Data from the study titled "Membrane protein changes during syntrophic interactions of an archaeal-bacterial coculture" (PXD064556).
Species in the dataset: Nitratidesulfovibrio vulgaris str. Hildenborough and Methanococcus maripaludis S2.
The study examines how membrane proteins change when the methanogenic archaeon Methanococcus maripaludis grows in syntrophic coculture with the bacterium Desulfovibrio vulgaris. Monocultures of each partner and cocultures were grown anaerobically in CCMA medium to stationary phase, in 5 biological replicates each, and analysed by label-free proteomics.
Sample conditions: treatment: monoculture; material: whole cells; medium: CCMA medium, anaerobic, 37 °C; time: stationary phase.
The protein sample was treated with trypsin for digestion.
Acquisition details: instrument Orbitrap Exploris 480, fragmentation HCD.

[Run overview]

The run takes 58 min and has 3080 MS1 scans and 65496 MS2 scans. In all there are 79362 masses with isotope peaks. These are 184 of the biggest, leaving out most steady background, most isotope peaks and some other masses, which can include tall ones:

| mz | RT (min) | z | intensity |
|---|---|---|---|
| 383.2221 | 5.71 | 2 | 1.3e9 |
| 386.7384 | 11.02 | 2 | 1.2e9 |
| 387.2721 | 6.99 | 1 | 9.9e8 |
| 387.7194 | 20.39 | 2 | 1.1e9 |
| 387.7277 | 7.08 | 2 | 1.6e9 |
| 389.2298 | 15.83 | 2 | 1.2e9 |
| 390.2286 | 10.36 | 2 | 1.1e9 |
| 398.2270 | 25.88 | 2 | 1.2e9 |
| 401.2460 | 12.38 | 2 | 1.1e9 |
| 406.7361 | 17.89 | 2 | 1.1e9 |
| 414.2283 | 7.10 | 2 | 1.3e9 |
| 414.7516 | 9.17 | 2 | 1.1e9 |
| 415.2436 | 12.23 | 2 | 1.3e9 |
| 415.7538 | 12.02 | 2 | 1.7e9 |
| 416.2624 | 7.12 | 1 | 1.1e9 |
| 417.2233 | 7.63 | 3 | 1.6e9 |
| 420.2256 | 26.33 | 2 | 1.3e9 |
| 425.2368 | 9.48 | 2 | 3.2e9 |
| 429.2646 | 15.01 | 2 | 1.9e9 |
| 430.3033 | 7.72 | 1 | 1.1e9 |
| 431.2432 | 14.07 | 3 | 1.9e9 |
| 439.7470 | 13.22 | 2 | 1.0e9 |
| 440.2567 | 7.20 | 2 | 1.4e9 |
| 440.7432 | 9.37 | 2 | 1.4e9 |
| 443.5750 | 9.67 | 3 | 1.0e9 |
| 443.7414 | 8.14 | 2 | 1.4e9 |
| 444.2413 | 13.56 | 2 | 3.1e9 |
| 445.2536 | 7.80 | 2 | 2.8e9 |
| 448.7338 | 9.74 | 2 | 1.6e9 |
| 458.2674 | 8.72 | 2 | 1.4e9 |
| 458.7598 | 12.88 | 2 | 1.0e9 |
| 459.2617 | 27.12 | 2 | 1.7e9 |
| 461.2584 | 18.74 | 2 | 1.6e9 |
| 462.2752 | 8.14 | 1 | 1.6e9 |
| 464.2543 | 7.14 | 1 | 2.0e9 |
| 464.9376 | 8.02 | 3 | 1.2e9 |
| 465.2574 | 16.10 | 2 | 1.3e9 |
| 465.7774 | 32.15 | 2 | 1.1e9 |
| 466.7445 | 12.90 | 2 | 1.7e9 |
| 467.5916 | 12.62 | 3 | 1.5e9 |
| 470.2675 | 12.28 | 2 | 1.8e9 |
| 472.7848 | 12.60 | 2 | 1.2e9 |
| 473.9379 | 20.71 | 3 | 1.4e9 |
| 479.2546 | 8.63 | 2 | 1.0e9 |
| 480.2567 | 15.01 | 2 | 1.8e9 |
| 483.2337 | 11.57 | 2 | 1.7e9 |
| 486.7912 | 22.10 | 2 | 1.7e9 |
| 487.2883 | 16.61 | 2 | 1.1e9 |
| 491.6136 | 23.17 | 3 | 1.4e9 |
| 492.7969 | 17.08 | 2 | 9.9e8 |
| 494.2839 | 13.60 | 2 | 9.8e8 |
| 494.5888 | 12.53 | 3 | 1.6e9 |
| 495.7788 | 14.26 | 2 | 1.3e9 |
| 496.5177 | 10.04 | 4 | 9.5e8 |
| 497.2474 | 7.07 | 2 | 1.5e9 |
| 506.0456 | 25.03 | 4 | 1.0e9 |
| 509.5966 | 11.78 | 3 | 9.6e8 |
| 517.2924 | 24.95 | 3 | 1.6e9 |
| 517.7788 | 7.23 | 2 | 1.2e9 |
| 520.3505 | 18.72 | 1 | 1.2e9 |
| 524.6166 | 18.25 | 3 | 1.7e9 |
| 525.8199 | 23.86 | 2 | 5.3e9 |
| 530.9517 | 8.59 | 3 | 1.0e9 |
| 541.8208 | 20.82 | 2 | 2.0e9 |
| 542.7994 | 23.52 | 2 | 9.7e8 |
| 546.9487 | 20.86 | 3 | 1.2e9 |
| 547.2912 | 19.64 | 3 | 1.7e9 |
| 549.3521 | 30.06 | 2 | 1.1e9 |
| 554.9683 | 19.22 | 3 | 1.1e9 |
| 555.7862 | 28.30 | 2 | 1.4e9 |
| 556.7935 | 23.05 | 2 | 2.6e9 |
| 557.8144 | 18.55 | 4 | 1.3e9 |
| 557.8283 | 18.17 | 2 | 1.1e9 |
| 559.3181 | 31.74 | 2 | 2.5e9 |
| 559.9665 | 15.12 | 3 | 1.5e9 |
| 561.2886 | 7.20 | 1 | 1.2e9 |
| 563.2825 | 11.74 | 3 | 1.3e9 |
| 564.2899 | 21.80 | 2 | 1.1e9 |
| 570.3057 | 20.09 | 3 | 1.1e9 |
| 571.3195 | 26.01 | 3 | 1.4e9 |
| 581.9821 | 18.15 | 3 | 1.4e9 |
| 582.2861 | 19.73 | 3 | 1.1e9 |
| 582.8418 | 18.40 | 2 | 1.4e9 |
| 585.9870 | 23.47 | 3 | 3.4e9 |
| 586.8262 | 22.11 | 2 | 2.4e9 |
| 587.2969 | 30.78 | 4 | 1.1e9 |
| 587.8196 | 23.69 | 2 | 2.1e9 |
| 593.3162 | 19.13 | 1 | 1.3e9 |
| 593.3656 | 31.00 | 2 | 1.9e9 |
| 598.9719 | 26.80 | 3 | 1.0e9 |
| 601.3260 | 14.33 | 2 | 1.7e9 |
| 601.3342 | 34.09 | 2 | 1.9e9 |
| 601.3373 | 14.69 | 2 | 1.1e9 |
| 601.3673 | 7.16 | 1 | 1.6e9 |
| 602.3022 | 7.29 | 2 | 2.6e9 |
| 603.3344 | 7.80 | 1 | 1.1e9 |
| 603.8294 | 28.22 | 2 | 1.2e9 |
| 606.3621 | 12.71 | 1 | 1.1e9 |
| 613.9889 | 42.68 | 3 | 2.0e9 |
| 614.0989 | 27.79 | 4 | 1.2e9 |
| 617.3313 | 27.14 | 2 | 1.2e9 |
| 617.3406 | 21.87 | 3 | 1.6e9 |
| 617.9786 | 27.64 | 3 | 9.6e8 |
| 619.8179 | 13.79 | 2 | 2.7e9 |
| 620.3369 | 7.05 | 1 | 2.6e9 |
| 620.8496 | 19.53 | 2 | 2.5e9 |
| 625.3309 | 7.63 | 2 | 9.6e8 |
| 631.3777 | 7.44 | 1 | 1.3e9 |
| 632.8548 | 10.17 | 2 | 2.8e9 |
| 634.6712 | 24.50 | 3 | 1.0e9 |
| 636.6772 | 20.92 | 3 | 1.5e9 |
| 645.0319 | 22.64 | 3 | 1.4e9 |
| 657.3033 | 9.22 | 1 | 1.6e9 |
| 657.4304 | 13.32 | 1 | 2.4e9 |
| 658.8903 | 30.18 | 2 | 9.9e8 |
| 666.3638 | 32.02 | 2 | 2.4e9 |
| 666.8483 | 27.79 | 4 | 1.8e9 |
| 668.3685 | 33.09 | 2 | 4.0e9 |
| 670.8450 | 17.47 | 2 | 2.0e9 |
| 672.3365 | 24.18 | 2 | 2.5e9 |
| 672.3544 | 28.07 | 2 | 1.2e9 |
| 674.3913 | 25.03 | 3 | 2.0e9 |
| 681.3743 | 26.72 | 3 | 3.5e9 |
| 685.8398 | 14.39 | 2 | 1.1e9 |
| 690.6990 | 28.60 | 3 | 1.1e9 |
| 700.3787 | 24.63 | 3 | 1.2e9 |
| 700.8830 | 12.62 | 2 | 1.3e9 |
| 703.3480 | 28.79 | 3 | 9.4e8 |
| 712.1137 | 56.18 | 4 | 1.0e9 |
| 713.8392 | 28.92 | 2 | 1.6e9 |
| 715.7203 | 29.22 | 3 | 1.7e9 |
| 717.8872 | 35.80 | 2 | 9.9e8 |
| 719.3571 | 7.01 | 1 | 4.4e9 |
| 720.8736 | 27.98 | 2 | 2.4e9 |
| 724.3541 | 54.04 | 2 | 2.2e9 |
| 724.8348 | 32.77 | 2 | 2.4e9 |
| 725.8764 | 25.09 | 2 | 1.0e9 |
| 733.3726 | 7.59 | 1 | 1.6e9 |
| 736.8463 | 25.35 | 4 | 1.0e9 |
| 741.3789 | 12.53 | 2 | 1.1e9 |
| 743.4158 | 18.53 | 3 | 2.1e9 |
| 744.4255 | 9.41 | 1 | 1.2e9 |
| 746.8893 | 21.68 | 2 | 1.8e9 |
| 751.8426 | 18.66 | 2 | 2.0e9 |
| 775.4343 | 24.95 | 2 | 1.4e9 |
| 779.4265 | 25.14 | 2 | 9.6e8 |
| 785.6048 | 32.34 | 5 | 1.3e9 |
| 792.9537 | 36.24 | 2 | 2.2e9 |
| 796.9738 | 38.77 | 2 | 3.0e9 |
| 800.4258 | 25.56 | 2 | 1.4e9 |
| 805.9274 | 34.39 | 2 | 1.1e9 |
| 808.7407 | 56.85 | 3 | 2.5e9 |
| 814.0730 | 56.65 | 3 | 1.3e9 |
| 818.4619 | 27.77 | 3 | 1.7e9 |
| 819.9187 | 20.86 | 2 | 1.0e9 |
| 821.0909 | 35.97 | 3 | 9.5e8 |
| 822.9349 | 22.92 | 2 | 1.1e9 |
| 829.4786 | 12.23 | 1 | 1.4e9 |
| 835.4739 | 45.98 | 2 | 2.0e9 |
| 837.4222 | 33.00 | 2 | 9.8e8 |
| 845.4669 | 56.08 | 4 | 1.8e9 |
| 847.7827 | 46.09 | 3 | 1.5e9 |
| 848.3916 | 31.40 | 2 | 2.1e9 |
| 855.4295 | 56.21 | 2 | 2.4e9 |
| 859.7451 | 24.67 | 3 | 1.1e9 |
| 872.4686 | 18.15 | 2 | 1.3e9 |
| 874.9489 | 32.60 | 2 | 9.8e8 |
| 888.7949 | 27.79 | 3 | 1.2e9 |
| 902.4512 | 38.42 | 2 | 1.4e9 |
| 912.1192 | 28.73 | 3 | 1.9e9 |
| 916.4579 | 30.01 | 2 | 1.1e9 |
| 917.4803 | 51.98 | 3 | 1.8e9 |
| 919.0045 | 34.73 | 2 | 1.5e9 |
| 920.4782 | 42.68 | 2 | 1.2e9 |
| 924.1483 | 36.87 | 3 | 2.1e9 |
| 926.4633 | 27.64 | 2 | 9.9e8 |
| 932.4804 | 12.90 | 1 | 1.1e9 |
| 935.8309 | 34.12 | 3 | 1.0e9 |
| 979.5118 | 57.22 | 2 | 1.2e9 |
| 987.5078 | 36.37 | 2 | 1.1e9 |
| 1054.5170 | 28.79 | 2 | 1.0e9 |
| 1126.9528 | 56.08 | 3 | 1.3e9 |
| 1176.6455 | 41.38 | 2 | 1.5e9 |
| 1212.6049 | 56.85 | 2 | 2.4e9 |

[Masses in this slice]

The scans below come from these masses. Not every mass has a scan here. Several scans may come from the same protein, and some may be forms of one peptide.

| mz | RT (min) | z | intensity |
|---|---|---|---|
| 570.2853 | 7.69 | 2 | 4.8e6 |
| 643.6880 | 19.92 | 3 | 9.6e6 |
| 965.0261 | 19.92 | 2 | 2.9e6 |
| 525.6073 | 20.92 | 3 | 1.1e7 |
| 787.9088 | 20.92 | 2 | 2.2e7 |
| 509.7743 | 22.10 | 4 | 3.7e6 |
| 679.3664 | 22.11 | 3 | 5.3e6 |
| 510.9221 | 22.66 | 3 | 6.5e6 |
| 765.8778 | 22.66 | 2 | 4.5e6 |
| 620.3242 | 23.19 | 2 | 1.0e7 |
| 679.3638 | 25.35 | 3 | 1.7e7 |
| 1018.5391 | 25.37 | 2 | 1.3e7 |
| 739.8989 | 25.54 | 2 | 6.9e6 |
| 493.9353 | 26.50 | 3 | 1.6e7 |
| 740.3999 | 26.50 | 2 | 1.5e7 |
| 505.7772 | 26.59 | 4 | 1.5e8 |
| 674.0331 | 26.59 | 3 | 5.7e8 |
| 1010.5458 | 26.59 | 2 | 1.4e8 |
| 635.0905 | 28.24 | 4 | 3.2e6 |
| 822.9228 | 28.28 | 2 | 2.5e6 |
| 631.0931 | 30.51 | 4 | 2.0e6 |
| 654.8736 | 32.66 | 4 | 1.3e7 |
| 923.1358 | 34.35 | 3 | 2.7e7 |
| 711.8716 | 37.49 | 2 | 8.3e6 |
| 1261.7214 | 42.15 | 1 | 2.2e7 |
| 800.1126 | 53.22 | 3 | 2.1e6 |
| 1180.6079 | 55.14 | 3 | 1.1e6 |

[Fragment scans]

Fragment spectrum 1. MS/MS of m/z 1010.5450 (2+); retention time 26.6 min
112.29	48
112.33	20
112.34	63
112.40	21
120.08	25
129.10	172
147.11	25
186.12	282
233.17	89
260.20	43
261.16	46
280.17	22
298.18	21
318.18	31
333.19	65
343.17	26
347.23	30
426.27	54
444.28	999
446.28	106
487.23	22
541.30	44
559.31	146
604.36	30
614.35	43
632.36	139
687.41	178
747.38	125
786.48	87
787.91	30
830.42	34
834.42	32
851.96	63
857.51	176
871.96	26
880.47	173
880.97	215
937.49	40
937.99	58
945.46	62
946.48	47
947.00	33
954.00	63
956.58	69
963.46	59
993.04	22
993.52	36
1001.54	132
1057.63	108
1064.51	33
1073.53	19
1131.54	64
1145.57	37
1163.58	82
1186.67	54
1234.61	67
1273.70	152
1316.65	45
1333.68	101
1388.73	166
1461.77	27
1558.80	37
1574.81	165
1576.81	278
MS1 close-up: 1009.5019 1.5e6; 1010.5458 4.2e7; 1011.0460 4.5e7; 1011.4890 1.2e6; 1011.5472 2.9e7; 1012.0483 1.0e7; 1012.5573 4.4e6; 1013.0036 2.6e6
Hits:
1. LFGKWDSETVAVKDPSLK (very high, 99%)
What each peak is: 120.08 immonium F; 129.10 y1-18; 147.11 y1; 186.12 int(GK); 233.17 a2; 260.20 y2; 261.16 b2; 280.17 int(PSL-18); 298.18 int(PSL); 318.18 b3; 333.19 int(FGK); 347.23 y3; 426.27 y4-18; 444.28 y4; 446.28 b4; 487.23 int(GKWD); 541.30 y5-18; 559.31 y5; 604.36 a5; 614.35 b5-18; 632.36 b5; 687.41 y6; 747.38 b6; 786.48 y7; 787.91 y14^2; 834.42 b7; 851.96 y15^2; 857.51 y8; 871.96 y16-17^2; 880.47 y16^2; 880.97 y16^2 iso1; 937.49 b17^2; 937.99 b17^2 iso1; 945.46 b8-18; 954.00 y17^2; 956.58 y9; 963.46 b8; 1001.54 prec-18^2; 1057.63 y10; 1064.51 b9; 1145.57 b10-18; 1163.58 b10; 1186.67 y11; 1234.61 b11; 1273.70 y12; 1316.65 b12-17; 1333.68 b12; 1388.73 y13; 1461.77 b13; 1558.80 b14-18; 1574.81 y14; 1576.81 b14

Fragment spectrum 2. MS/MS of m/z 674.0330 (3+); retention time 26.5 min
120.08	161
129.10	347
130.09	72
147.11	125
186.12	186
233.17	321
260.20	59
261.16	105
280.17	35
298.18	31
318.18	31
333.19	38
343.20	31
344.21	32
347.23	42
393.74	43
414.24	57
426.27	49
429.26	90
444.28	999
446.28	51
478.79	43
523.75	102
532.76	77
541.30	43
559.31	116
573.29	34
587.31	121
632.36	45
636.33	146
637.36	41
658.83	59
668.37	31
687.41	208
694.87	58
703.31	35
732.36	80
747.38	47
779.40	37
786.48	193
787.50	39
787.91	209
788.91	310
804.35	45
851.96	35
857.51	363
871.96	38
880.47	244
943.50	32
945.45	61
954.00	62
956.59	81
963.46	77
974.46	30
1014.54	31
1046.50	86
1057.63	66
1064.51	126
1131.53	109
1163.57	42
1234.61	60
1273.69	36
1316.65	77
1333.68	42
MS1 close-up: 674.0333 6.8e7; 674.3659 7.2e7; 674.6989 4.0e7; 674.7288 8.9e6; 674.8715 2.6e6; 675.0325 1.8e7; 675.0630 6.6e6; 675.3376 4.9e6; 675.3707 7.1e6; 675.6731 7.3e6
The same neutral mass as scan 1, in a different charge state and at about the same time. Shared peaks include scan 1's y8, y9, y10, y12, y14^2, y15^2, y16^2 and y17^2.
Hits:
1. LFGKWDSETVAVKDPSLK (very high, 99%)
What each peak is: 120.08 immonium F; 129.10 y1-18; 130.09 y1-17; 147.11 y1; 186.12 int(GK); 233.17 a2; 260.20 y2; 261.16 b2; 280.17 int(PSL-18); 298.18 int(PSL); 318.18 b3; 333.19 int(FGK); 343.20 int(VKD); 344.21 y6^2; 347.23 y3; 393.74 y7^2; 414.24 int(AVKD); 426.27 y4-18; 429.26 y8^2; 444.28 y4; 446.28 b4; 478.79 y9^2; 523.75 b9-18^2; 532.76 b9^2; 541.30 y5-18; 559.31 y5; 573.29 b10-18^2; 587.31 y16^3; 632.36 b5; 636.33 y17^3; 637.36 y12^2; 658.83 b12-17^2; 687.41 y6; 694.87 y13^2; 747.38 b6; 779.40 y14-17^2; 786.48 y7; 787.91 y14^2; 788.91 b14^2; 851.96 y15^2; 857.51 y8; 880.47 y16^2; 945.45 b8-18; 954.00 y17^2; 956.59 y9; 963.46 b8; 1046.50 b9-18; 1057.63 y10; 1064.51 b9; 1163.57 b10; 1234.61 b11; 1273.69 y12; 1316.65 b12-17; 1333.68 b12

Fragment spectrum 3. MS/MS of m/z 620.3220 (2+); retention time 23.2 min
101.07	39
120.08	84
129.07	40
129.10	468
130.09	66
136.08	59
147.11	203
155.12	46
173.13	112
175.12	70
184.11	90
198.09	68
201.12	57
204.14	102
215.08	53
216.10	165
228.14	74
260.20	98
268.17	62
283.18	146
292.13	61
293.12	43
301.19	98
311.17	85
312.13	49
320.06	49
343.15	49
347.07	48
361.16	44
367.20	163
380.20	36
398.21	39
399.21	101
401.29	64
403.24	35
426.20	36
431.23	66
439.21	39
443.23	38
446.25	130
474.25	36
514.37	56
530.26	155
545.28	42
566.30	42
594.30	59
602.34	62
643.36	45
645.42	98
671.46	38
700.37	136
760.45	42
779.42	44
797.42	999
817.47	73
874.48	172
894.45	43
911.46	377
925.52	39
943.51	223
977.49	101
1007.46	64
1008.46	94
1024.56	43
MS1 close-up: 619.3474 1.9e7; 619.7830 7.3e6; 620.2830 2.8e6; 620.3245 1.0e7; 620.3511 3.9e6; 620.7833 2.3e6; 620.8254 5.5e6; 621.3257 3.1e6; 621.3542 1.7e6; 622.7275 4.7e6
Hits:
1. AGSINPGLYYGK (very high, 99%)
What each peak is: 101.07 a2; 129.07 b2; 129.10 y1-18; 130.09 y1-17; 136.08 immonium Y; 147.11 y1; 173.13 int(SI-28); 198.09 b3-18; 201.12 int(SI); 204.14 y2; 216.10 b3; 228.14 int(IN); 268.17 int(PGL); 311.17 b4-18; 367.20 y3; 399.21 y7^2; 426.20 b5-17; 431.23 int(PGLY); 443.23 b5; 530.26 y4; 700.37 y6; 797.42 y7; 911.46 y8; 1024.56 y9

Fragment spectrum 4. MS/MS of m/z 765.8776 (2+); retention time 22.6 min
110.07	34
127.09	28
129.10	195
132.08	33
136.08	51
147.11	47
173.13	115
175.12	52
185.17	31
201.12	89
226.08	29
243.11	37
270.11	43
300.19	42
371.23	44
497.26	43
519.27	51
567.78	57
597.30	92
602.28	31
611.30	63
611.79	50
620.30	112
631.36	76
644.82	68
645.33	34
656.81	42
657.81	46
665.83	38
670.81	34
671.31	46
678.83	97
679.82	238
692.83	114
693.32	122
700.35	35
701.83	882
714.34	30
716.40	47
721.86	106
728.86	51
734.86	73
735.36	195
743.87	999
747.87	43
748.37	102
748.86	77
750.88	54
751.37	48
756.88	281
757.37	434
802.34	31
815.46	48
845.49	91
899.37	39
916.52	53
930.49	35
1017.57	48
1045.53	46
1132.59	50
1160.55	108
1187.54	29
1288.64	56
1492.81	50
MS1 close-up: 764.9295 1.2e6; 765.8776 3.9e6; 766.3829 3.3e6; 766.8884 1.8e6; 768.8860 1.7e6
Hits:
1. NQKDDDVGELLER (very high, 99%)
What each peak is: 175.12 y1; 226.08 b2-17; 243.11 b2; 644.82 y11^2; 678.83 b12^2; 700.35 y12-17^2; 716.40 y6; 756.88 prec-18^2; 757.37 prec-17^2; 815.46 y7; 930.49 y8; 1045.53 y9; 1160.55 y10; 1288.64 y11

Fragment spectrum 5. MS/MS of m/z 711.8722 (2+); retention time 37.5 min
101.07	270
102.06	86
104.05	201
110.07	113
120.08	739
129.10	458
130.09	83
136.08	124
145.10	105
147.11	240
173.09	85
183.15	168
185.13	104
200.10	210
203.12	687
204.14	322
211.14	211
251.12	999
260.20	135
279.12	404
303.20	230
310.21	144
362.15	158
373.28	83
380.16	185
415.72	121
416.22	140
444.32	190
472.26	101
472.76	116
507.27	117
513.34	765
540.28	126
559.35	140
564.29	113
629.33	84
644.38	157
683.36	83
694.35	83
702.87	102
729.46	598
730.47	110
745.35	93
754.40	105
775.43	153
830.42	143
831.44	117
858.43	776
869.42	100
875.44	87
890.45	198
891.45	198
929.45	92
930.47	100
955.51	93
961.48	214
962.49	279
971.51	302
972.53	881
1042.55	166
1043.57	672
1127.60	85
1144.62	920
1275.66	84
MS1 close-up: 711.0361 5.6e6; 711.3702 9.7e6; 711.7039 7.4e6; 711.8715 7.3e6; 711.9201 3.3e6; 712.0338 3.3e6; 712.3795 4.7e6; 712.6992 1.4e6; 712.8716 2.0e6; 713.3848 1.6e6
Hits:
1. FMTANEGLDALLK (very high, 99%)
What each peak is: 102.06 immonium E; 104.05 immonium M; 120.08 immonium F; 129.10 y1-18; 130.09 y1-17; 145.10 int(TA-28); 147.11 y1; 173.09 int(TA); 251.12 a2; 260.20 y2; 279.12 b2; 362.15 b3-18; 373.28 y3; 380.16 b3; 444.32 y4; 559.35 y5; 629.33 y12-18^2; 702.87 prec-18^2; 729.46 y7; 955.51 y9-17; 972.53 y9; 1043.57 y10; 1127.60 y11-17; 1144.62 y11; 1275.66 y12
Likely interfering peptide: IANAHGFFIAQADMMPLVGK/3 at m/z 711.04, with 185.13 b2; 204.14 y2; 303.20 y3; 513.34 y5; 564.29 b6; 644.38 y6; 858.43 b8; 890.45 y8; 961.48 y9; 971.51 b9; 1042.55 b10

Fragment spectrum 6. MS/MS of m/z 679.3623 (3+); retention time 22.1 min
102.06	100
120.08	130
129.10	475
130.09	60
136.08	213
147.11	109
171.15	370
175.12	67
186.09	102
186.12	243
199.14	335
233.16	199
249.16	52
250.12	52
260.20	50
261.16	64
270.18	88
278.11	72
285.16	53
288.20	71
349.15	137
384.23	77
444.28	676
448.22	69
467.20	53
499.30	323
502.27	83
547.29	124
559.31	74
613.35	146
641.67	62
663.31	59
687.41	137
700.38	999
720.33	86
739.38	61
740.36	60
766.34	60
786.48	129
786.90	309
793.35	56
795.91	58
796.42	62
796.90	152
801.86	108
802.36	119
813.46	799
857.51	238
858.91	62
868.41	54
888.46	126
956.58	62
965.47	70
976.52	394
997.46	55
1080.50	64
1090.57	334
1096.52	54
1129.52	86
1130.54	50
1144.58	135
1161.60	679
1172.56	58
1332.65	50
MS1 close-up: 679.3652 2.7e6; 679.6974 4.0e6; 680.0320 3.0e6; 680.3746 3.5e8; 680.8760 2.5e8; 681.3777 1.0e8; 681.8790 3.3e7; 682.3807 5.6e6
Relative to scan 2, this peptide measures about 15.99 Da heavier. Recurring here: scan 2's y1, y2, y4, y5, y6, y7, y8 and y9. Moved by the same mass, divided by the ion's charge: that scan's b9 to 1080.50, b14^2 to 796.90, y14^2 to 795.91, y16^2 to 888.46, y17^3 to 641.67.
Hits:
1. LFGKW(ox)DSETVAVKDPSLK (moderate, 70%)
What each peak is: 102.06 immonium E; 120.08 immonium F; 129.10 y1-18; 130.09 y1-17; 147.11 y1; 233.16 a2; 260.20 y2; 261.16 b2; 270.18 int(VAV); 444.28 y4; 559.31 y5; 641.67 y17^3; 687.41 y6; 786.48 y7; 786.90 y14-18^2; 795.91 y14^2; 796.42 y14^2 iso1; 796.90 b14^2; 857.51 y8; 888.46 y16^2; 956.58 y9; 1080.50 b9; 1332.65 b12-17

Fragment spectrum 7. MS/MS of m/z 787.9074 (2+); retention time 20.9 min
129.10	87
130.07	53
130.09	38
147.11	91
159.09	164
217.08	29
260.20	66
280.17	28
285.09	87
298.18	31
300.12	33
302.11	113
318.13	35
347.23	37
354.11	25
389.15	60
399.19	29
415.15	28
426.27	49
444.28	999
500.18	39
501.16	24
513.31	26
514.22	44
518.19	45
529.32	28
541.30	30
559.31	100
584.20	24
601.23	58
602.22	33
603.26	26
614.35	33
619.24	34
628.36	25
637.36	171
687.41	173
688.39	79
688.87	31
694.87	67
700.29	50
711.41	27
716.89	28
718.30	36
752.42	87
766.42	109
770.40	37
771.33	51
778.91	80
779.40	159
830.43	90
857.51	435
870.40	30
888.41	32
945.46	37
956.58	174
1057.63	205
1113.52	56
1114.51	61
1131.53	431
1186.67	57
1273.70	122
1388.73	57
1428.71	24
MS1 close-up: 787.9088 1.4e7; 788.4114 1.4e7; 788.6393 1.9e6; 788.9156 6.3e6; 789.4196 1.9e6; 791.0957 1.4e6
Compared with scan 1, this peptide measures about 445.28 Da lighter. The peaks in common include scan 1's y5, y6, y8, y9, y10, y11, y12 and y13. Moved by the same mass: scan 1's b6 to 302.11 (b2 here), b7 to 389.15 (b3 here), b8 to 518.19 (b4 here), b9 to 619.24 (b5 here), b10 to 718.30 (b6 here).
Hits:
1. WDSETVAVKDPSLK (very high, 99%)
What each peak is: 129.10 y1-18; 130.09 y1-17; 147.11 y1; 159.09 immonium W; 217.08 int(SE); 260.20 y2; 280.17 int(PSL-18); 298.18 int(PSL); 300.12 int(DPS); 302.11 b2; 318.13 int(SET); 347.23 y3; 389.15 b3; 426.27 y4-18; 444.28 y4; 500.18 b4-18; 518.19 b4; 529.32 y10^2; 541.30 y5-18; 559.31 y5; 601.23 b5-18; 619.24 b5; 628.36 y12-18^2; 637.36 y12^2; 687.41 y6; 694.87 y13^2; 700.29 b6-18; 718.30 b6; 771.33 b7-18; 778.91 prec-18^2; 779.40 prec-17^2; 857.51 y8; 870.40 b8-18; 888.41 b8; 956.58 y9; 1057.63 y10; 1113.52 b10-18; 1114.51 b10-17; 1131.53 b10; 1186.67 y11; 1273.70 y12; 1388.73 y13; 1428.71 b13

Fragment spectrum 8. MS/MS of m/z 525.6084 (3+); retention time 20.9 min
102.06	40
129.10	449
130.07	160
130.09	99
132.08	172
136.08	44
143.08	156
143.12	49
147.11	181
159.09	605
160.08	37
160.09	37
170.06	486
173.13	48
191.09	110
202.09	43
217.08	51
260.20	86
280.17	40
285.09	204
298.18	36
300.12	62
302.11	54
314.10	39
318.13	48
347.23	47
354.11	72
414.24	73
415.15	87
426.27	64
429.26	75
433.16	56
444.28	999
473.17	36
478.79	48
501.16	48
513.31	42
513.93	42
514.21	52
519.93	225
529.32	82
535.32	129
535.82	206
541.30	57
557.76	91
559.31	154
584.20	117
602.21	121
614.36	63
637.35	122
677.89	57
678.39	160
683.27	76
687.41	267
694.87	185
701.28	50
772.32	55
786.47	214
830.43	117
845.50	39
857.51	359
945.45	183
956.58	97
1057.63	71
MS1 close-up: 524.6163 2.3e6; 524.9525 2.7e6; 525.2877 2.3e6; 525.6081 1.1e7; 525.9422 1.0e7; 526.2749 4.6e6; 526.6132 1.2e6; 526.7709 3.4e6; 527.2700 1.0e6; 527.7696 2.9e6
Same neutral mass as scan 7, at another charge and at about the same time. The peaks in common include scan 7's y5, y6, y8, y9, y10, y10^2, y12^2 and y13^2.
Hits:
1. WDSETVAVKDPSLK (very high, 99%)
What each peak is: 102.06 immonium E; 129.10 y1-18; 130.09 y1-17; 147.11 y1; 159.09 immonium W; 217.08 int(SE); 260.20 y2; 280.17 int(PSL-18); 298.18 int(PSL); 300.12 int(DPS); 302.11 b2; 318.13 int(SET); 347.23 y3; 414.24 int(AVKD); 426.27 y4-18; 429.26 y8^2; 433.16 int(DSET); 444.28 y4; 478.79 y9^2; 519.93 prec-17^3; 529.32 y10^2; 541.30 y5-18; 557.76 b10-17^2; 559.31 y5; 637.35 y12^2; 687.41 y6; 694.87 y13^2; 786.47 y7; 857.51 y8; 956.58 y9; 1057.63 y10

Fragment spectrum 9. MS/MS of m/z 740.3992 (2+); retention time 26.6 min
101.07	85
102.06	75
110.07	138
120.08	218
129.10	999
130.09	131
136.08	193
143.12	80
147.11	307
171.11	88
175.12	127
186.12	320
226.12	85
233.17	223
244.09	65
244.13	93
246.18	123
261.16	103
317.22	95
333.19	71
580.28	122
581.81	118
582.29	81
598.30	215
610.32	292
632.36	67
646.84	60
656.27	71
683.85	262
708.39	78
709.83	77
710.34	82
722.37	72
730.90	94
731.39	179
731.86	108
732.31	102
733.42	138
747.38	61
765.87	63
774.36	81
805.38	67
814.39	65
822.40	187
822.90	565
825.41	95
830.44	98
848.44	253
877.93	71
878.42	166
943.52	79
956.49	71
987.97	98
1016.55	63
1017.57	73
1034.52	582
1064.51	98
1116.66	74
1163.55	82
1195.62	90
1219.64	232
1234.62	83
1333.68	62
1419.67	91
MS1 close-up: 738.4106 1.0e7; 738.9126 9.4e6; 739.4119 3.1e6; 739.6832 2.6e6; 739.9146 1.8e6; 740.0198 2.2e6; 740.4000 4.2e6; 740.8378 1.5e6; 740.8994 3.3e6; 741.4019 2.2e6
Against scan 1, the neutral mass is about 540.29 Da lighter. The peaks in common include that scan's b2, b5, b6, b9, b11, b12 and y1. Moved by the same mass: scan 1's y7 to 246.18 (y2 here), y8 to 317.22 (y3 here), y12 to 733.42 (y7 here), y13 to 848.44 (y8 here), y14 to 1034.52 (y9 here).
Hits:
1. LFGKWDSETVAVK (very high, 99%)
What each peak is: 102.06 immonium E; 120.08 immonium F; 129.10 y1-18; 130.09 y1-17; 143.12 int(VA-28); 147.11 y1; 171.11 int(VA); 186.12 int(GK); 233.17 a2; 246.18 y2; 261.16 b2; 317.22 y3; 333.19 int(FGK); 581.81 y10^2; 582.29 b10^2; 610.32 y11^2; 632.36 b5; 683.85 y12^2; 731.39 prec-18^2; 733.42 y7; 747.38 b6; 848.44 y8; 1034.52 y9; 1064.51 b9; 1219.64 y11; 1234.62 b11; 1333.68 b12

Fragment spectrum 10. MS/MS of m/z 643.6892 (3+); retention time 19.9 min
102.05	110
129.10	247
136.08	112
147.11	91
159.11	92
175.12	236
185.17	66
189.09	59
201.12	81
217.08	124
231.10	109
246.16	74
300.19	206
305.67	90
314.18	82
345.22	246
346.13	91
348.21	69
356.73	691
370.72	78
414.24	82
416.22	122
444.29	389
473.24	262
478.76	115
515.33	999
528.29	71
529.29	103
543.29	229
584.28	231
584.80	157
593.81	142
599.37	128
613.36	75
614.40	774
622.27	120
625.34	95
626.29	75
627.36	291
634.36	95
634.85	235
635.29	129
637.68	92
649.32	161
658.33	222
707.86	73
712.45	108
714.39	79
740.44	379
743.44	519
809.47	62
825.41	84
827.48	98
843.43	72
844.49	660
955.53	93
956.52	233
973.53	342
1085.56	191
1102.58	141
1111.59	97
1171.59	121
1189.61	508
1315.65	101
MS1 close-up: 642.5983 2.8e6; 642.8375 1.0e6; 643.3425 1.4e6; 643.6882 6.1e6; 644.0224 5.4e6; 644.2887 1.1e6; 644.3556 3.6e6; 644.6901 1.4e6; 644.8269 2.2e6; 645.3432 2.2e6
Hits:
1. RKENVISEETEVAVVAR (very high, 99%)
What each peak is: 102.05 immonium E; 175.12 y1; 189.09 int(SE-28); 201.12 int(IS); 217.08 int(SE); 231.10 int(ET); 246.16 y2; 305.67 b5-17^2; 314.18 b5^2; 345.22 y3; 346.13 int(SEE); 370.72 b6^2; 414.24 b3; 444.29 y4; 478.76 b8^2; 515.33 y5; 528.29 b4; 543.29 b9^2; 584.80 b10-18^2; 593.81 b10^2; 614.40 y6; 627.36 b5; 637.68 prec-18^3; 649.32 b11-18^2; 658.33 b11^2; 707.86 b12^2; 712.45 a6; 740.44 b6; 743.44 y7; 809.47 b7-18; 827.48 b7; 844.49 y8; 955.53 y9-18; 956.52 b8; 973.53 y9; 1085.56 b9; 1102.58 y10; 1171.59 y11-18; 1189.61 y11; 1315.65 b11

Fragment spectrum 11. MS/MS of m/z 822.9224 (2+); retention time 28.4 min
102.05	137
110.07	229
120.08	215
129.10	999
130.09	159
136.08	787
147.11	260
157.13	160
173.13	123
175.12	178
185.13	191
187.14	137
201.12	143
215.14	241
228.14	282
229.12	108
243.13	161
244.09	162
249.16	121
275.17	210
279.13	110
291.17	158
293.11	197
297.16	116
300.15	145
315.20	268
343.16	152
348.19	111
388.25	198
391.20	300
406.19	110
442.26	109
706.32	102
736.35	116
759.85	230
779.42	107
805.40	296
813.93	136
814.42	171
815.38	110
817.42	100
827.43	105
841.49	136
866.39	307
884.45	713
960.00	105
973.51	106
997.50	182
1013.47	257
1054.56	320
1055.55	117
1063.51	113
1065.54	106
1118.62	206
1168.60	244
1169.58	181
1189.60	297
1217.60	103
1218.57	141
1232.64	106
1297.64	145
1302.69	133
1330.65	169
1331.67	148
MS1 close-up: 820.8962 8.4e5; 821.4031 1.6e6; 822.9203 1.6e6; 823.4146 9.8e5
Hits:
1. ENVISEETEVAVVAR (low, 60%)
What each peak is: 102.05 a1; 175.12 y1; 244.09 b2; 343.16 b3; 814.42 prec-17^2; 1189.60 y11; 1302.69 y12

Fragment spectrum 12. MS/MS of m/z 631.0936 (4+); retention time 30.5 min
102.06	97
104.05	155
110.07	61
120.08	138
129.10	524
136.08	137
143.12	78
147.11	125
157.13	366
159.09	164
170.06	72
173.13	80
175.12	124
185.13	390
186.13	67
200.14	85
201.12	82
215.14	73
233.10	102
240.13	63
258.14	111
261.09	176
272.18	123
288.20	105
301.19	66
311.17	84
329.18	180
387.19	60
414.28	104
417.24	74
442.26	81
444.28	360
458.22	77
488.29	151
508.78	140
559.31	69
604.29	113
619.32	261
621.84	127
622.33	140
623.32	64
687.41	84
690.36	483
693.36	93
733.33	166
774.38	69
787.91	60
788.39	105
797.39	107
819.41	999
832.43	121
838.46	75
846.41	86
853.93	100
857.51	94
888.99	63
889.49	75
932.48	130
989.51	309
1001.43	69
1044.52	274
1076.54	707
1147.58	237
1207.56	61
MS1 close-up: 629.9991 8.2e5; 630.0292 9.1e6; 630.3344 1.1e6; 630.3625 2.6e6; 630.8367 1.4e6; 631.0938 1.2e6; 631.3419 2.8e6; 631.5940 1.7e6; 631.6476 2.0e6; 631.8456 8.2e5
Compared with scan 2, this peptide measures about 501.27 Da heavier. Shared peaks include that scan's y1, y4, y5, y6, y8 and y14^2.
Hits:
1. MEIKLFGKWDSETVAVKDPSLK (high, 90%)
What each peak is: 102.06 immonium E; 104.05 immonium M; 120.08 immonium F; 129.10 y1-18; 147.11 y1; 159.09 immonium W; 233.10 a2; 261.09 b2; 444.28 y4; 559.31 y5; 687.41 y6; 693.36 b18^3; 774.38 b13-18^2; 787.91 y14^2; 857.51 y8
Likely interfering peptide: IASGIEAMAELR/2 at m/z 630.84, with 175.12 y1; 185.13 b2; 288.20 y2; 329.18 b4; 417.24 y3; 488.29 y4; 619.32 y5; 690.36 y6; 819.41 y7; 989.51 y9; 1076.54 y10; 1147.58 y11

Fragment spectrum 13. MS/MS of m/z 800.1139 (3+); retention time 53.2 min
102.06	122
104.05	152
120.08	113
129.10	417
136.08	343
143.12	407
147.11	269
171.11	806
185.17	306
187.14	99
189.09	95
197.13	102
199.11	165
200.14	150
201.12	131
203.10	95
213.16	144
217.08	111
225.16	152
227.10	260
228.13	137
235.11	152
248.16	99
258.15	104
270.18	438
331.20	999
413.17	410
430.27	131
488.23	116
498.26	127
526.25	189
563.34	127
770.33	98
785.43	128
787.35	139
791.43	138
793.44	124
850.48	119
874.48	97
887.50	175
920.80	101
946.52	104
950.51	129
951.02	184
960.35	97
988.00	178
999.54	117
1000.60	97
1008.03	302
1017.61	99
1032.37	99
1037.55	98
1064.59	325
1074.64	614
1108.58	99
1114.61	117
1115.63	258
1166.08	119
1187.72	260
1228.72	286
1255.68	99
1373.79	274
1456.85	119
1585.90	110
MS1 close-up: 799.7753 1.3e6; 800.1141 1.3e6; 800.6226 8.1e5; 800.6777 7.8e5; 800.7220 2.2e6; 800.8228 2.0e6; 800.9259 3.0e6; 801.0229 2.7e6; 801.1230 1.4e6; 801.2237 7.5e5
Hits:
1. VAVIDNSLEDIIDISEKLVPSK at M+1 (very high, 99%)
What each peak is: 102.06 immonium E; 129.10 y1-18; 143.12 a2; 147.11 y1; 171.11 b2; 270.18 b3; 331.20 y3; 430.27 y4; 793.44 y14^2; 1000.60 y9; 1008.03 y18^2; 1115.63 y10; 1228.72 y11

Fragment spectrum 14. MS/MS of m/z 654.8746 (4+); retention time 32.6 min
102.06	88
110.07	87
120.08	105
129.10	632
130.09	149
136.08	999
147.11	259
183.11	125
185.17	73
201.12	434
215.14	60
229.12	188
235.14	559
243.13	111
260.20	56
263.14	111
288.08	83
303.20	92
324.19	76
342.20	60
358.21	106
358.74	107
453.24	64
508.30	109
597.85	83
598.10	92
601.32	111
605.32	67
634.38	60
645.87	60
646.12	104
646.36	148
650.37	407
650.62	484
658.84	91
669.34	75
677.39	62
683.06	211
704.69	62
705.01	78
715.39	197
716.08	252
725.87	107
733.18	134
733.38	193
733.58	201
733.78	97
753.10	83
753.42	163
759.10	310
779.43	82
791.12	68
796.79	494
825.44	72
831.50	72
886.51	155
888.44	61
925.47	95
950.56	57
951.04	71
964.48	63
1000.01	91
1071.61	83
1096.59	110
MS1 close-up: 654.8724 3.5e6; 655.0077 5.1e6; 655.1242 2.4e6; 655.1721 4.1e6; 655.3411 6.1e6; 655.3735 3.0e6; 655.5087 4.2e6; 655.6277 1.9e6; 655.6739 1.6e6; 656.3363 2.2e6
Hits: none found

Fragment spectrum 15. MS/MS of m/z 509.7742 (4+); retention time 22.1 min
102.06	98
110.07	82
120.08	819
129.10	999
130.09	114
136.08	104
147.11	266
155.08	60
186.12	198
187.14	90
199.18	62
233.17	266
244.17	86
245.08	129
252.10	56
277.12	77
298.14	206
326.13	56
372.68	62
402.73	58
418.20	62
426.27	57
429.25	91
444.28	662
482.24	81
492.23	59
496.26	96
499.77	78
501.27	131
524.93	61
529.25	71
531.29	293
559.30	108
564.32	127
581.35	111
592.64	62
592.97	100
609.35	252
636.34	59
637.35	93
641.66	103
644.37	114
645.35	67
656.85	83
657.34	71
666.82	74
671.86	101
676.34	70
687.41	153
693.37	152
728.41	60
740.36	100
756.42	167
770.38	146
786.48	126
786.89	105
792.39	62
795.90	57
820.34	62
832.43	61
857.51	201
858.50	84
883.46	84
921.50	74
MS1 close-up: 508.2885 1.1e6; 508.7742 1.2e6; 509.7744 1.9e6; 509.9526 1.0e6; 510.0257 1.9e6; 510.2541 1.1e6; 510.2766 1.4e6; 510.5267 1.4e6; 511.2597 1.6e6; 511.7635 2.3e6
Compared with scan 2, the neutral mass is about 15.99 Da heavier. Recurring here: that scan's y1, y4, y5, y6, y7, y8, y8^2 and y12^2. Shifted by that mass, divided by the ion's charge: scan 2's y14^2 to 795.90, y16^3 to 592.64, y17^3 to 641.66.
Hits:
1. LFGKW(ox)DSETVAVKDPSLK (moderate, 70%)
What each peak is: 102.06 immonium E; 120.08 immonium F; 129.10 y1-18; 130.09 y1-17; 147.11 y1; 233.17 a2; 426.27 y4-18; 429.25 y8^2; 444.28 y4; 559.30 y5; 592.64 y16^3; 592.97 b16^3; 637.35 y12^2; 641.66 y17^3; 666.82 b12-17^2; 687.41 y6; 786.48 y7; 786.89 y14-18^2; 795.90 y14^2; 857.51 y8

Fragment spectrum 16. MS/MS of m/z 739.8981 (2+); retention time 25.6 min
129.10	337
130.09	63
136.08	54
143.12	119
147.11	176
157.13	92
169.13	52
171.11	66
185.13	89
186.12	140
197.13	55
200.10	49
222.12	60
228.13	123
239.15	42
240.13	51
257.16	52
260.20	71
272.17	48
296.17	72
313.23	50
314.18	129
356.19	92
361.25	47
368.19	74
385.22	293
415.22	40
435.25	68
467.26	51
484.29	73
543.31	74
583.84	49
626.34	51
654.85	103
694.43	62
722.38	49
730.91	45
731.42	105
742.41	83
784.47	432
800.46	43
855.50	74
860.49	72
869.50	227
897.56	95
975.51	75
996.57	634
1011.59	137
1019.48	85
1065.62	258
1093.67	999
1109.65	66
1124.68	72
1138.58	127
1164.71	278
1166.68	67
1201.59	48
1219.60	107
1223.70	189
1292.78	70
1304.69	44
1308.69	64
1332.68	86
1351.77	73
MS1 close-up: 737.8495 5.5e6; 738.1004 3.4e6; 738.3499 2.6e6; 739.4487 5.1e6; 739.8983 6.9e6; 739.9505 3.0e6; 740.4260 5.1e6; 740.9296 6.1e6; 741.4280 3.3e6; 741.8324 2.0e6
Hits:
1. GLGLYDERDVTLK (very high, 99%)
What each peak is: 129.10 y1-18; 130.09 y1-17; 136.08 immonium Y; 143.12 a2; 147.11 y1; 171.11 b2; 228.13 b3; 260.20 y2; 361.25 y3; 626.34 y10^2; 654.85 y11^2; 860.49 y7; 975.51 y8; 1019.48 b9; 1138.58 y9; 1201.59 b11-18; 1219.60 b11; 1304.69 a12; 1308.69 y11; 1332.68 b12

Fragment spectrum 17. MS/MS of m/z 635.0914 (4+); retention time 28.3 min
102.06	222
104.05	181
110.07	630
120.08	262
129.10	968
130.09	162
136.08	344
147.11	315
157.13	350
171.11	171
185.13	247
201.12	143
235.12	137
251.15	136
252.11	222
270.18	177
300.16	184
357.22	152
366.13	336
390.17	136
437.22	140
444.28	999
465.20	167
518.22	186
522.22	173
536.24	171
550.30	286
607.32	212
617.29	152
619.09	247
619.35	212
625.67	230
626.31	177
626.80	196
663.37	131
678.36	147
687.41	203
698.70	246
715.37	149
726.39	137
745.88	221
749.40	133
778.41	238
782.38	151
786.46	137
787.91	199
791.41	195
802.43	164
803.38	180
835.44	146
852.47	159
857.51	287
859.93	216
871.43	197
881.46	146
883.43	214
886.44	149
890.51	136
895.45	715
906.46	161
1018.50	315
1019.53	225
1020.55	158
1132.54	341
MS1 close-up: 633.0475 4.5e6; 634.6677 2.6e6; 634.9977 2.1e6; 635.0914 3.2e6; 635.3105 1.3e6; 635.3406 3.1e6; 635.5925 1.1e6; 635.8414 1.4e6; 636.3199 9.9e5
Relative to scan 12, this peptide measures about 15.99 Da heavier. Shared peaks include scan 12's y1, y4, y6, y8 and y14^2. Shifted by that mass, divided by the ion's charge: that scan's b18^3 to 698.70.
Hits:
1. M(ox)EIKLFGKWDSETVAVKDPSLK (high, 90%)
What each peak is: 102.06 immonium E; 104.05 immonium M; 120.08 immonium F; 129.10 y1-18; 130.09 y1-17; 147.11 y1; 270.18 int(VAV); 390.17 b3; 444.28 y4; 619.09 prec-64^4; 619.35 prec-64^4 iso1; 687.41 y6; 698.70 b18^3; 778.41 b6; 782.38 b13-18^2; 786.46 y7; 787.91 y14^2; 835.44 b7; 857.51 y8

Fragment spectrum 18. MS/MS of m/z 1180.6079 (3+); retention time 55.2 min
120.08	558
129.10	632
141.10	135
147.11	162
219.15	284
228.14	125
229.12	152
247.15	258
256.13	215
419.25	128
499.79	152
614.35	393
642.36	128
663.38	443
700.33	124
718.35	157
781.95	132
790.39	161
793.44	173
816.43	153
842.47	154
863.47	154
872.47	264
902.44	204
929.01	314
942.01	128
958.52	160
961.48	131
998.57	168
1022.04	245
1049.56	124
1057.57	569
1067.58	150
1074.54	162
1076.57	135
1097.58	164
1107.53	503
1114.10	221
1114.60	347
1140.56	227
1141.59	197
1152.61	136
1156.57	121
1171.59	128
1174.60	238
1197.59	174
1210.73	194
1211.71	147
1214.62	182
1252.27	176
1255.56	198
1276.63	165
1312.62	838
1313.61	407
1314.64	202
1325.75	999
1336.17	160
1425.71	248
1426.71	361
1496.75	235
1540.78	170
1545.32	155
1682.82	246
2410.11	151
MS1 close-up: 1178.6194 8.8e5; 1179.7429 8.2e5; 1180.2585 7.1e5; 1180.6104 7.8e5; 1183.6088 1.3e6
Hits: no reliable match

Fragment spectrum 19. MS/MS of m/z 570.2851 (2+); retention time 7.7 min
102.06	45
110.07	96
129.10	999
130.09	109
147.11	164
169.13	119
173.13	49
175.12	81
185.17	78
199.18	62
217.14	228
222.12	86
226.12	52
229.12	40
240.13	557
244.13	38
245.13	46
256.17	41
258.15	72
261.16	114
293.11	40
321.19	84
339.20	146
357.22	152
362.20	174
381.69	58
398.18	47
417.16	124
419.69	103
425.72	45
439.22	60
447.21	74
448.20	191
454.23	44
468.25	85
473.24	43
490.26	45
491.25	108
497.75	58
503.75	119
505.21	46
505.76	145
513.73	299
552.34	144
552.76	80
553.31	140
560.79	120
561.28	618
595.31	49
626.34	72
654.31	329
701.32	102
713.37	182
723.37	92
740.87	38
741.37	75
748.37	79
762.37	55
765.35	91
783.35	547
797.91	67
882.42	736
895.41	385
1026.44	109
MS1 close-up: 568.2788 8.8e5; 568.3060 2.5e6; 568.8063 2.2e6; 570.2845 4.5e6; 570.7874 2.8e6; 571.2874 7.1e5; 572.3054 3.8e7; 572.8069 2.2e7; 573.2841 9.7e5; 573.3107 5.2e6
Hits:
1. EKVEYETNK (very high, 99%)
What each peak is: 102.06 a1; 129.10 y1-18; 130.09 y1-17; 147.11 y1; 229.12 int(VE); 240.13 b2-18; 244.13 y2-17; 258.15 b2; 261.16 y2; 293.11 int(EY); 339.20 b3-18; 357.22 b3; 362.20 y3; 468.25 b4-18; 473.24 y4-18; 491.25 y4; 505.76 y8^2; 561.28 prec-18^2; 654.31 y5; 765.35 y6-18; 783.35 y6; 882.42 y7

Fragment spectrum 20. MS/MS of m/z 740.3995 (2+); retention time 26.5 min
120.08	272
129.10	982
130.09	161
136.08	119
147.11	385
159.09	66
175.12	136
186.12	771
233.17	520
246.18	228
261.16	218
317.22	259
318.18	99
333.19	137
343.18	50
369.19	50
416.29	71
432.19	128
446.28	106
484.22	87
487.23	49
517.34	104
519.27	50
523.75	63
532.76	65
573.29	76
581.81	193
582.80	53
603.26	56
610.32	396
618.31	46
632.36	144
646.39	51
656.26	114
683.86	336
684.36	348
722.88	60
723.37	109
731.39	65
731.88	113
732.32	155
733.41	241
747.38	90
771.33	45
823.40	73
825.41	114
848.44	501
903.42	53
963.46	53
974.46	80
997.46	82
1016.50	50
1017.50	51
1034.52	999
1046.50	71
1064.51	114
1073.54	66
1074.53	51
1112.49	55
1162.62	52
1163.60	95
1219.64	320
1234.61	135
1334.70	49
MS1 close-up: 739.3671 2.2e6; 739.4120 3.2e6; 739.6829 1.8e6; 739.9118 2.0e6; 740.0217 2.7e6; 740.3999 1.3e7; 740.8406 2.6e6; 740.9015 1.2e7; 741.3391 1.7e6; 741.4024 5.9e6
The same precursor as scan 9 and at about the same time. Recurring here: that scan's y3, y7, y8, y9, y10^2, y11, y11^2 and y12^2.
Hits:
1. LFGKWDSETVAVK (very high, 99%)
What each peak is: 120.08 immonium F; 129.10 y1-18; 130.09 y1-17; 147.11 y1; 159.09 immonium W; 186.12 int(GK); 233.17 a2; 246.18 y2; 261.16 b2; 317.22 y3; 318.18 b3; 333.19 int(FGK); 416.29 y4; 446.28 b4; 487.23 int(GKWD); 517.34 y5; 519.27 int(FGKW); 523.75 b9-18^2; 532.76 b9^2; 573.29 b10-18^2; 581.81 y10^2; 610.32 y11^2; 632.36 b5; 683.86 y12^2; 684.36 y12^2 iso1; 731.39 prec-18^2; 731.88 prec-17^2; 733.41 y7; 747.38 b6; 848.44 y8; 963.46 b8; 1016.50 y9-18; 1017.50 y9-17; 1034.52 y9; 1046.50 b9-18; 1064.51 b9; 1162.62 y10; 1219.64 y11; 1234.61 b11

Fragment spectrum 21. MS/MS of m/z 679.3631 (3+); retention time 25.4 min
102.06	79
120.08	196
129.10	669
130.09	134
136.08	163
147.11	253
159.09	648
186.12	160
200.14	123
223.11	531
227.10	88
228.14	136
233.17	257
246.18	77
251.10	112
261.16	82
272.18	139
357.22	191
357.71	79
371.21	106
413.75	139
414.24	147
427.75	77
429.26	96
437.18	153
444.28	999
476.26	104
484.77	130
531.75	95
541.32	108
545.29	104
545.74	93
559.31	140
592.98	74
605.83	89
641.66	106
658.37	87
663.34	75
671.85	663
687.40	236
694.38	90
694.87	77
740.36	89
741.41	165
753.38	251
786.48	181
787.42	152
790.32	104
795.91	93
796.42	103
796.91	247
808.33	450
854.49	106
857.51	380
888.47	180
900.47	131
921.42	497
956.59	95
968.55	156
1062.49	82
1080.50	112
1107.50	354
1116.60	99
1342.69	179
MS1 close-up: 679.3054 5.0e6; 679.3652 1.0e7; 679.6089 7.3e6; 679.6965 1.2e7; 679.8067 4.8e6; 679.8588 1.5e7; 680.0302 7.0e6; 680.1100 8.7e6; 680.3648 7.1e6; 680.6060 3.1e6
Relative to scan 2, the neutral mass is about 15.99 Da heavier. Recurring here: scan 2's y4, y5, y6, y7, y8, y8^2, y9 and y13^2. Shifted by that mass, divided by the ion's charge: scan 2's b9 to 1080.50, b14^2 to 796.91, y14^2 to 795.91, y16^2 to 888.47, y17^3 to 641.66.
Hits:
1. LFGKW(ox)DSETVAVKDPSLK (high, 90%)
What each peak is: 102.06 immonium E; 120.08 immonium F; 129.10 y1-18; 130.09 y1-17; 147.11 y1; 159.09 immonium W; 233.17 a2; 261.16 b2; 429.26 y8^2; 444.28 y4; 531.75 b9-18^2; 559.31 y5; 641.66 y17^3; 687.40 y6; 694.87 y13^2; 786.48 y7; 795.91 y14^2; 796.91 b14^2; 857.51 y8; 888.47 y16^2; 956.59 y9; 1062.49 b9-18; 1080.50 b9

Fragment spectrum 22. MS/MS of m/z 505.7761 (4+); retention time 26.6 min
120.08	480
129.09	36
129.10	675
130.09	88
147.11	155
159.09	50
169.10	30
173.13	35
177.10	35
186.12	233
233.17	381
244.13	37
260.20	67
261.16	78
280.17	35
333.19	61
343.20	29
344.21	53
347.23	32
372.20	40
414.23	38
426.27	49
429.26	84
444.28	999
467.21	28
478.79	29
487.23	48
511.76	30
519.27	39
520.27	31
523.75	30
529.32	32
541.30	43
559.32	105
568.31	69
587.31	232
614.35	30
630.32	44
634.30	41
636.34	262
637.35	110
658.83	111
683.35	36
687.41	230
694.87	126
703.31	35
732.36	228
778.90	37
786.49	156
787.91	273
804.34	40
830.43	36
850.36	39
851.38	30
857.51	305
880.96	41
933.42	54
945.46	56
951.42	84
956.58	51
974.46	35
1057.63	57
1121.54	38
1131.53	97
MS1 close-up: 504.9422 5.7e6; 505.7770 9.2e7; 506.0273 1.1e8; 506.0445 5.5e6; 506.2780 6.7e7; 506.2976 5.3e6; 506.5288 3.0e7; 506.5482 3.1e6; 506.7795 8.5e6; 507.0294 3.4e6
Same neutral mass as scan 1, at another charge and at about the same time. Recurring here: scan 1's y4, y5, y6, y7, y8, y9, y10 and y14^2.
Hits:
1. LFGKWDSETVAVKDPSLK (very high, 99%)
What each peak is: 120.08 immonium F; 129.10 y1-18; 130.09 y1-17; 147.11 y1; 159.09 immonium W; 186.12 int(GK); 233.17 a2; 244.13 int(KD); 260.20 y2; 261.16 b2; 333.19 int(FGK); 344.21 y6^2; 347.23 y3; 372.20 int(GKW); 414.23 int(AVKD); 426.27 y4-18; 429.26 y8^2; 444.28 y4; 478.79 y9^2; 487.23 int(GKWD); 519.27 int(FGKW); 523.75 b9-18^2; 529.32 y10^2; 541.30 y5-18; 559.32 y5; 568.31 y15^3; 587.31 y16^3; 614.35 b5-18; 636.34 y17^3; 637.35 y12^2; 658.83 b12-17^2; 687.41 y6; 694.87 y13^2; 778.90 y14-18^2; 786.49 y7; 787.91 y14^2; 857.51 y8; 880.96 b16^2; 945.46 b8-18; 956.58 y9; 1057.63 y10

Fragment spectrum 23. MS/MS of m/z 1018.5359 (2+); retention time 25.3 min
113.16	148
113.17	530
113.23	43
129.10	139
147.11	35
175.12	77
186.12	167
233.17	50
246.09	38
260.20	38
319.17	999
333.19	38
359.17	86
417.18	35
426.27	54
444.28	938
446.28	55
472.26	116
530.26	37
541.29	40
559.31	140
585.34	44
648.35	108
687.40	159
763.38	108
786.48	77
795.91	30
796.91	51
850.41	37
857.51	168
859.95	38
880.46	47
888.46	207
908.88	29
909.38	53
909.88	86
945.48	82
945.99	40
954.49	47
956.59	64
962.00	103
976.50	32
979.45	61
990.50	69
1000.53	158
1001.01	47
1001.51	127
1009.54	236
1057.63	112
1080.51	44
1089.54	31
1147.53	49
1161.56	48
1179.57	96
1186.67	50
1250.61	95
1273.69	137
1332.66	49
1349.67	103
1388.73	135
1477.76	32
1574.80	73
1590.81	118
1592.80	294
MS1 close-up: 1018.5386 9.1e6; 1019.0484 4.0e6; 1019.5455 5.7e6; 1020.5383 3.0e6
The same neutral mass as scan 21, in a different charge state and at about the same time. Shared peaks include scan 21's y4, y5, y6, y7, y8, y9, y14^2 and y16^2.
Hits:
1. LFGKW(ox)DSETVAVKDPSLK (high, 90%)
What each peak is: 129.10 y1-18; 147.11 y1; 186.12 int(GK); 233.17 a2; 260.20 y2; 333.19 int(FGK); 426.27 y4-18; 444.28 y4; 446.28 b4; 541.29 y5-18; 559.31 y5; 648.35 b5; 687.40 y6; 763.38 b6; 786.48 y7; 795.91 y14^2; 796.91 b14^2; 850.41 b7; 857.51 y8; 859.95 y15^2; 888.46 y16^2; 945.48 b17^2; 956.59 y9; 962.00 y17^2; 979.45 b8; 1009.54 prec-18^2; 1057.63 y10; 1080.51 b9; 1161.56 b10-18; 1179.57 b10; 1186.67 y11; 1250.61 b11; 1273.69 y12; 1332.66 b12-17; 1349.67 b12; 1388.73 y13; 1477.76 b13; 1574.80 b14-18; 1590.81 y14; 1592.80 b14

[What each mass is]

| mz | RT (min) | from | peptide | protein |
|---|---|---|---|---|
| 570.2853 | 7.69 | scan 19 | EKVEYETNK | dphB |
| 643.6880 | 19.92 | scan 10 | RKENVISEETEVAVVAR | dphB |
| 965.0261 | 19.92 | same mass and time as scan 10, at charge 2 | RKENVISEETEVAVVAR | dphB |
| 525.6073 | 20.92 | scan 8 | WDSETVAVKDPSLK | rps7 |
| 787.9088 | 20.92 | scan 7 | WDSETVAVKDPSLK | rps7 |
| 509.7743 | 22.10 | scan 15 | LFGKW(ox)DSETVAVKDPSLK (uncertain) | rps7, if the peptide is right |
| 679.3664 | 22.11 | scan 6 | LFGKW(ox)DSETVAVKDPSLK (uncertain) | rps7, if the peptide is right |
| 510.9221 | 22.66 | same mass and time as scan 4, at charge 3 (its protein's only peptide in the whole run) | NQKDDDVGELLER | DUF2117 domain-containing protein (Q6M0X5) (rests on one peptide) |
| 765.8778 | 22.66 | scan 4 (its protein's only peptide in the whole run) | NQKDDDVGELLER | DUF2117 domain-containing protein (Q6M0X5) (rests on one peptide) |
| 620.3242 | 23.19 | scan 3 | AGSINPGLYYGK | dphB |
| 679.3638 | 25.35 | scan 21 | LFGKW(ox)DSETVAVKDPSLK | rps7 |
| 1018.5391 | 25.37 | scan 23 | LFGKW(ox)DSETVAVKDPSLK | rps7 |
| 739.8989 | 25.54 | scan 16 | GLGLYDERDVTLK | dphB |
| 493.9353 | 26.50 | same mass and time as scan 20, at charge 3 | LFGKWDSETVAVK | rps7 |
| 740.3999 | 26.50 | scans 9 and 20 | LFGKWDSETVAVK | rps7 |
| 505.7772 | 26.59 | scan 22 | LFGKWDSETVAVKDPSLK | rps7 |
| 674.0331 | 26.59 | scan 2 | LFGKWDSETVAVKDPSLK | rps7 |
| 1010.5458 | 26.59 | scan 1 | LFGKWDSETVAVKDPSLK | rps7 |
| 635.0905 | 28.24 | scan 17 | M(ox)EIKLFGKWDSETVAVKDPSLK | rps7 |
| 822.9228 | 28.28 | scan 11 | ENVISEETEVAVVAR (uncertain) | dphB, if the peptide is right |
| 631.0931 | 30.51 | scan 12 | MEIKLFGKWDSETVAVKDPSLK | rps7 |
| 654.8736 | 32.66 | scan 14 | unknown | - |
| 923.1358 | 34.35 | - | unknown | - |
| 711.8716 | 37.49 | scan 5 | FMTANEGLDALLK | dphB |
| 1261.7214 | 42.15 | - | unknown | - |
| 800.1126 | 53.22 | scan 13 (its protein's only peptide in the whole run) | VAVIDNSLEDIIDISEKLVPSK at M+1 | DUF2117 domain-containing protein (Q6M0X5) (rests on one peptide) |
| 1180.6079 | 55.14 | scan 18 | unknown | - |

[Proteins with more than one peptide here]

- Scans 1, 2, 7, 8, 9, 12, 17, 20, 21, 22 and 23: 4 peptides of Small ribosomal subunit protein uS7 (rps7, Q6LXI3). These scans cover residues 1-22 of its 188 residues. Scans 6 and 15 may belong here too.
- Scans 3, 5, 10, 16 and 19: 5 peptides of Diphthine synthase (dphB, Q6LZN6). These scans cover residues 6-18, 60-68, 173-185 and 190-218 of its 255 residues. Scan 11 may belong here too.
- Scans 4 and 13: 2 peptides of DUF2117 domain-containing protein (MMP0143, Q6M0X5). These scans cover residues 45-66 and 325-337 of its 371 residues.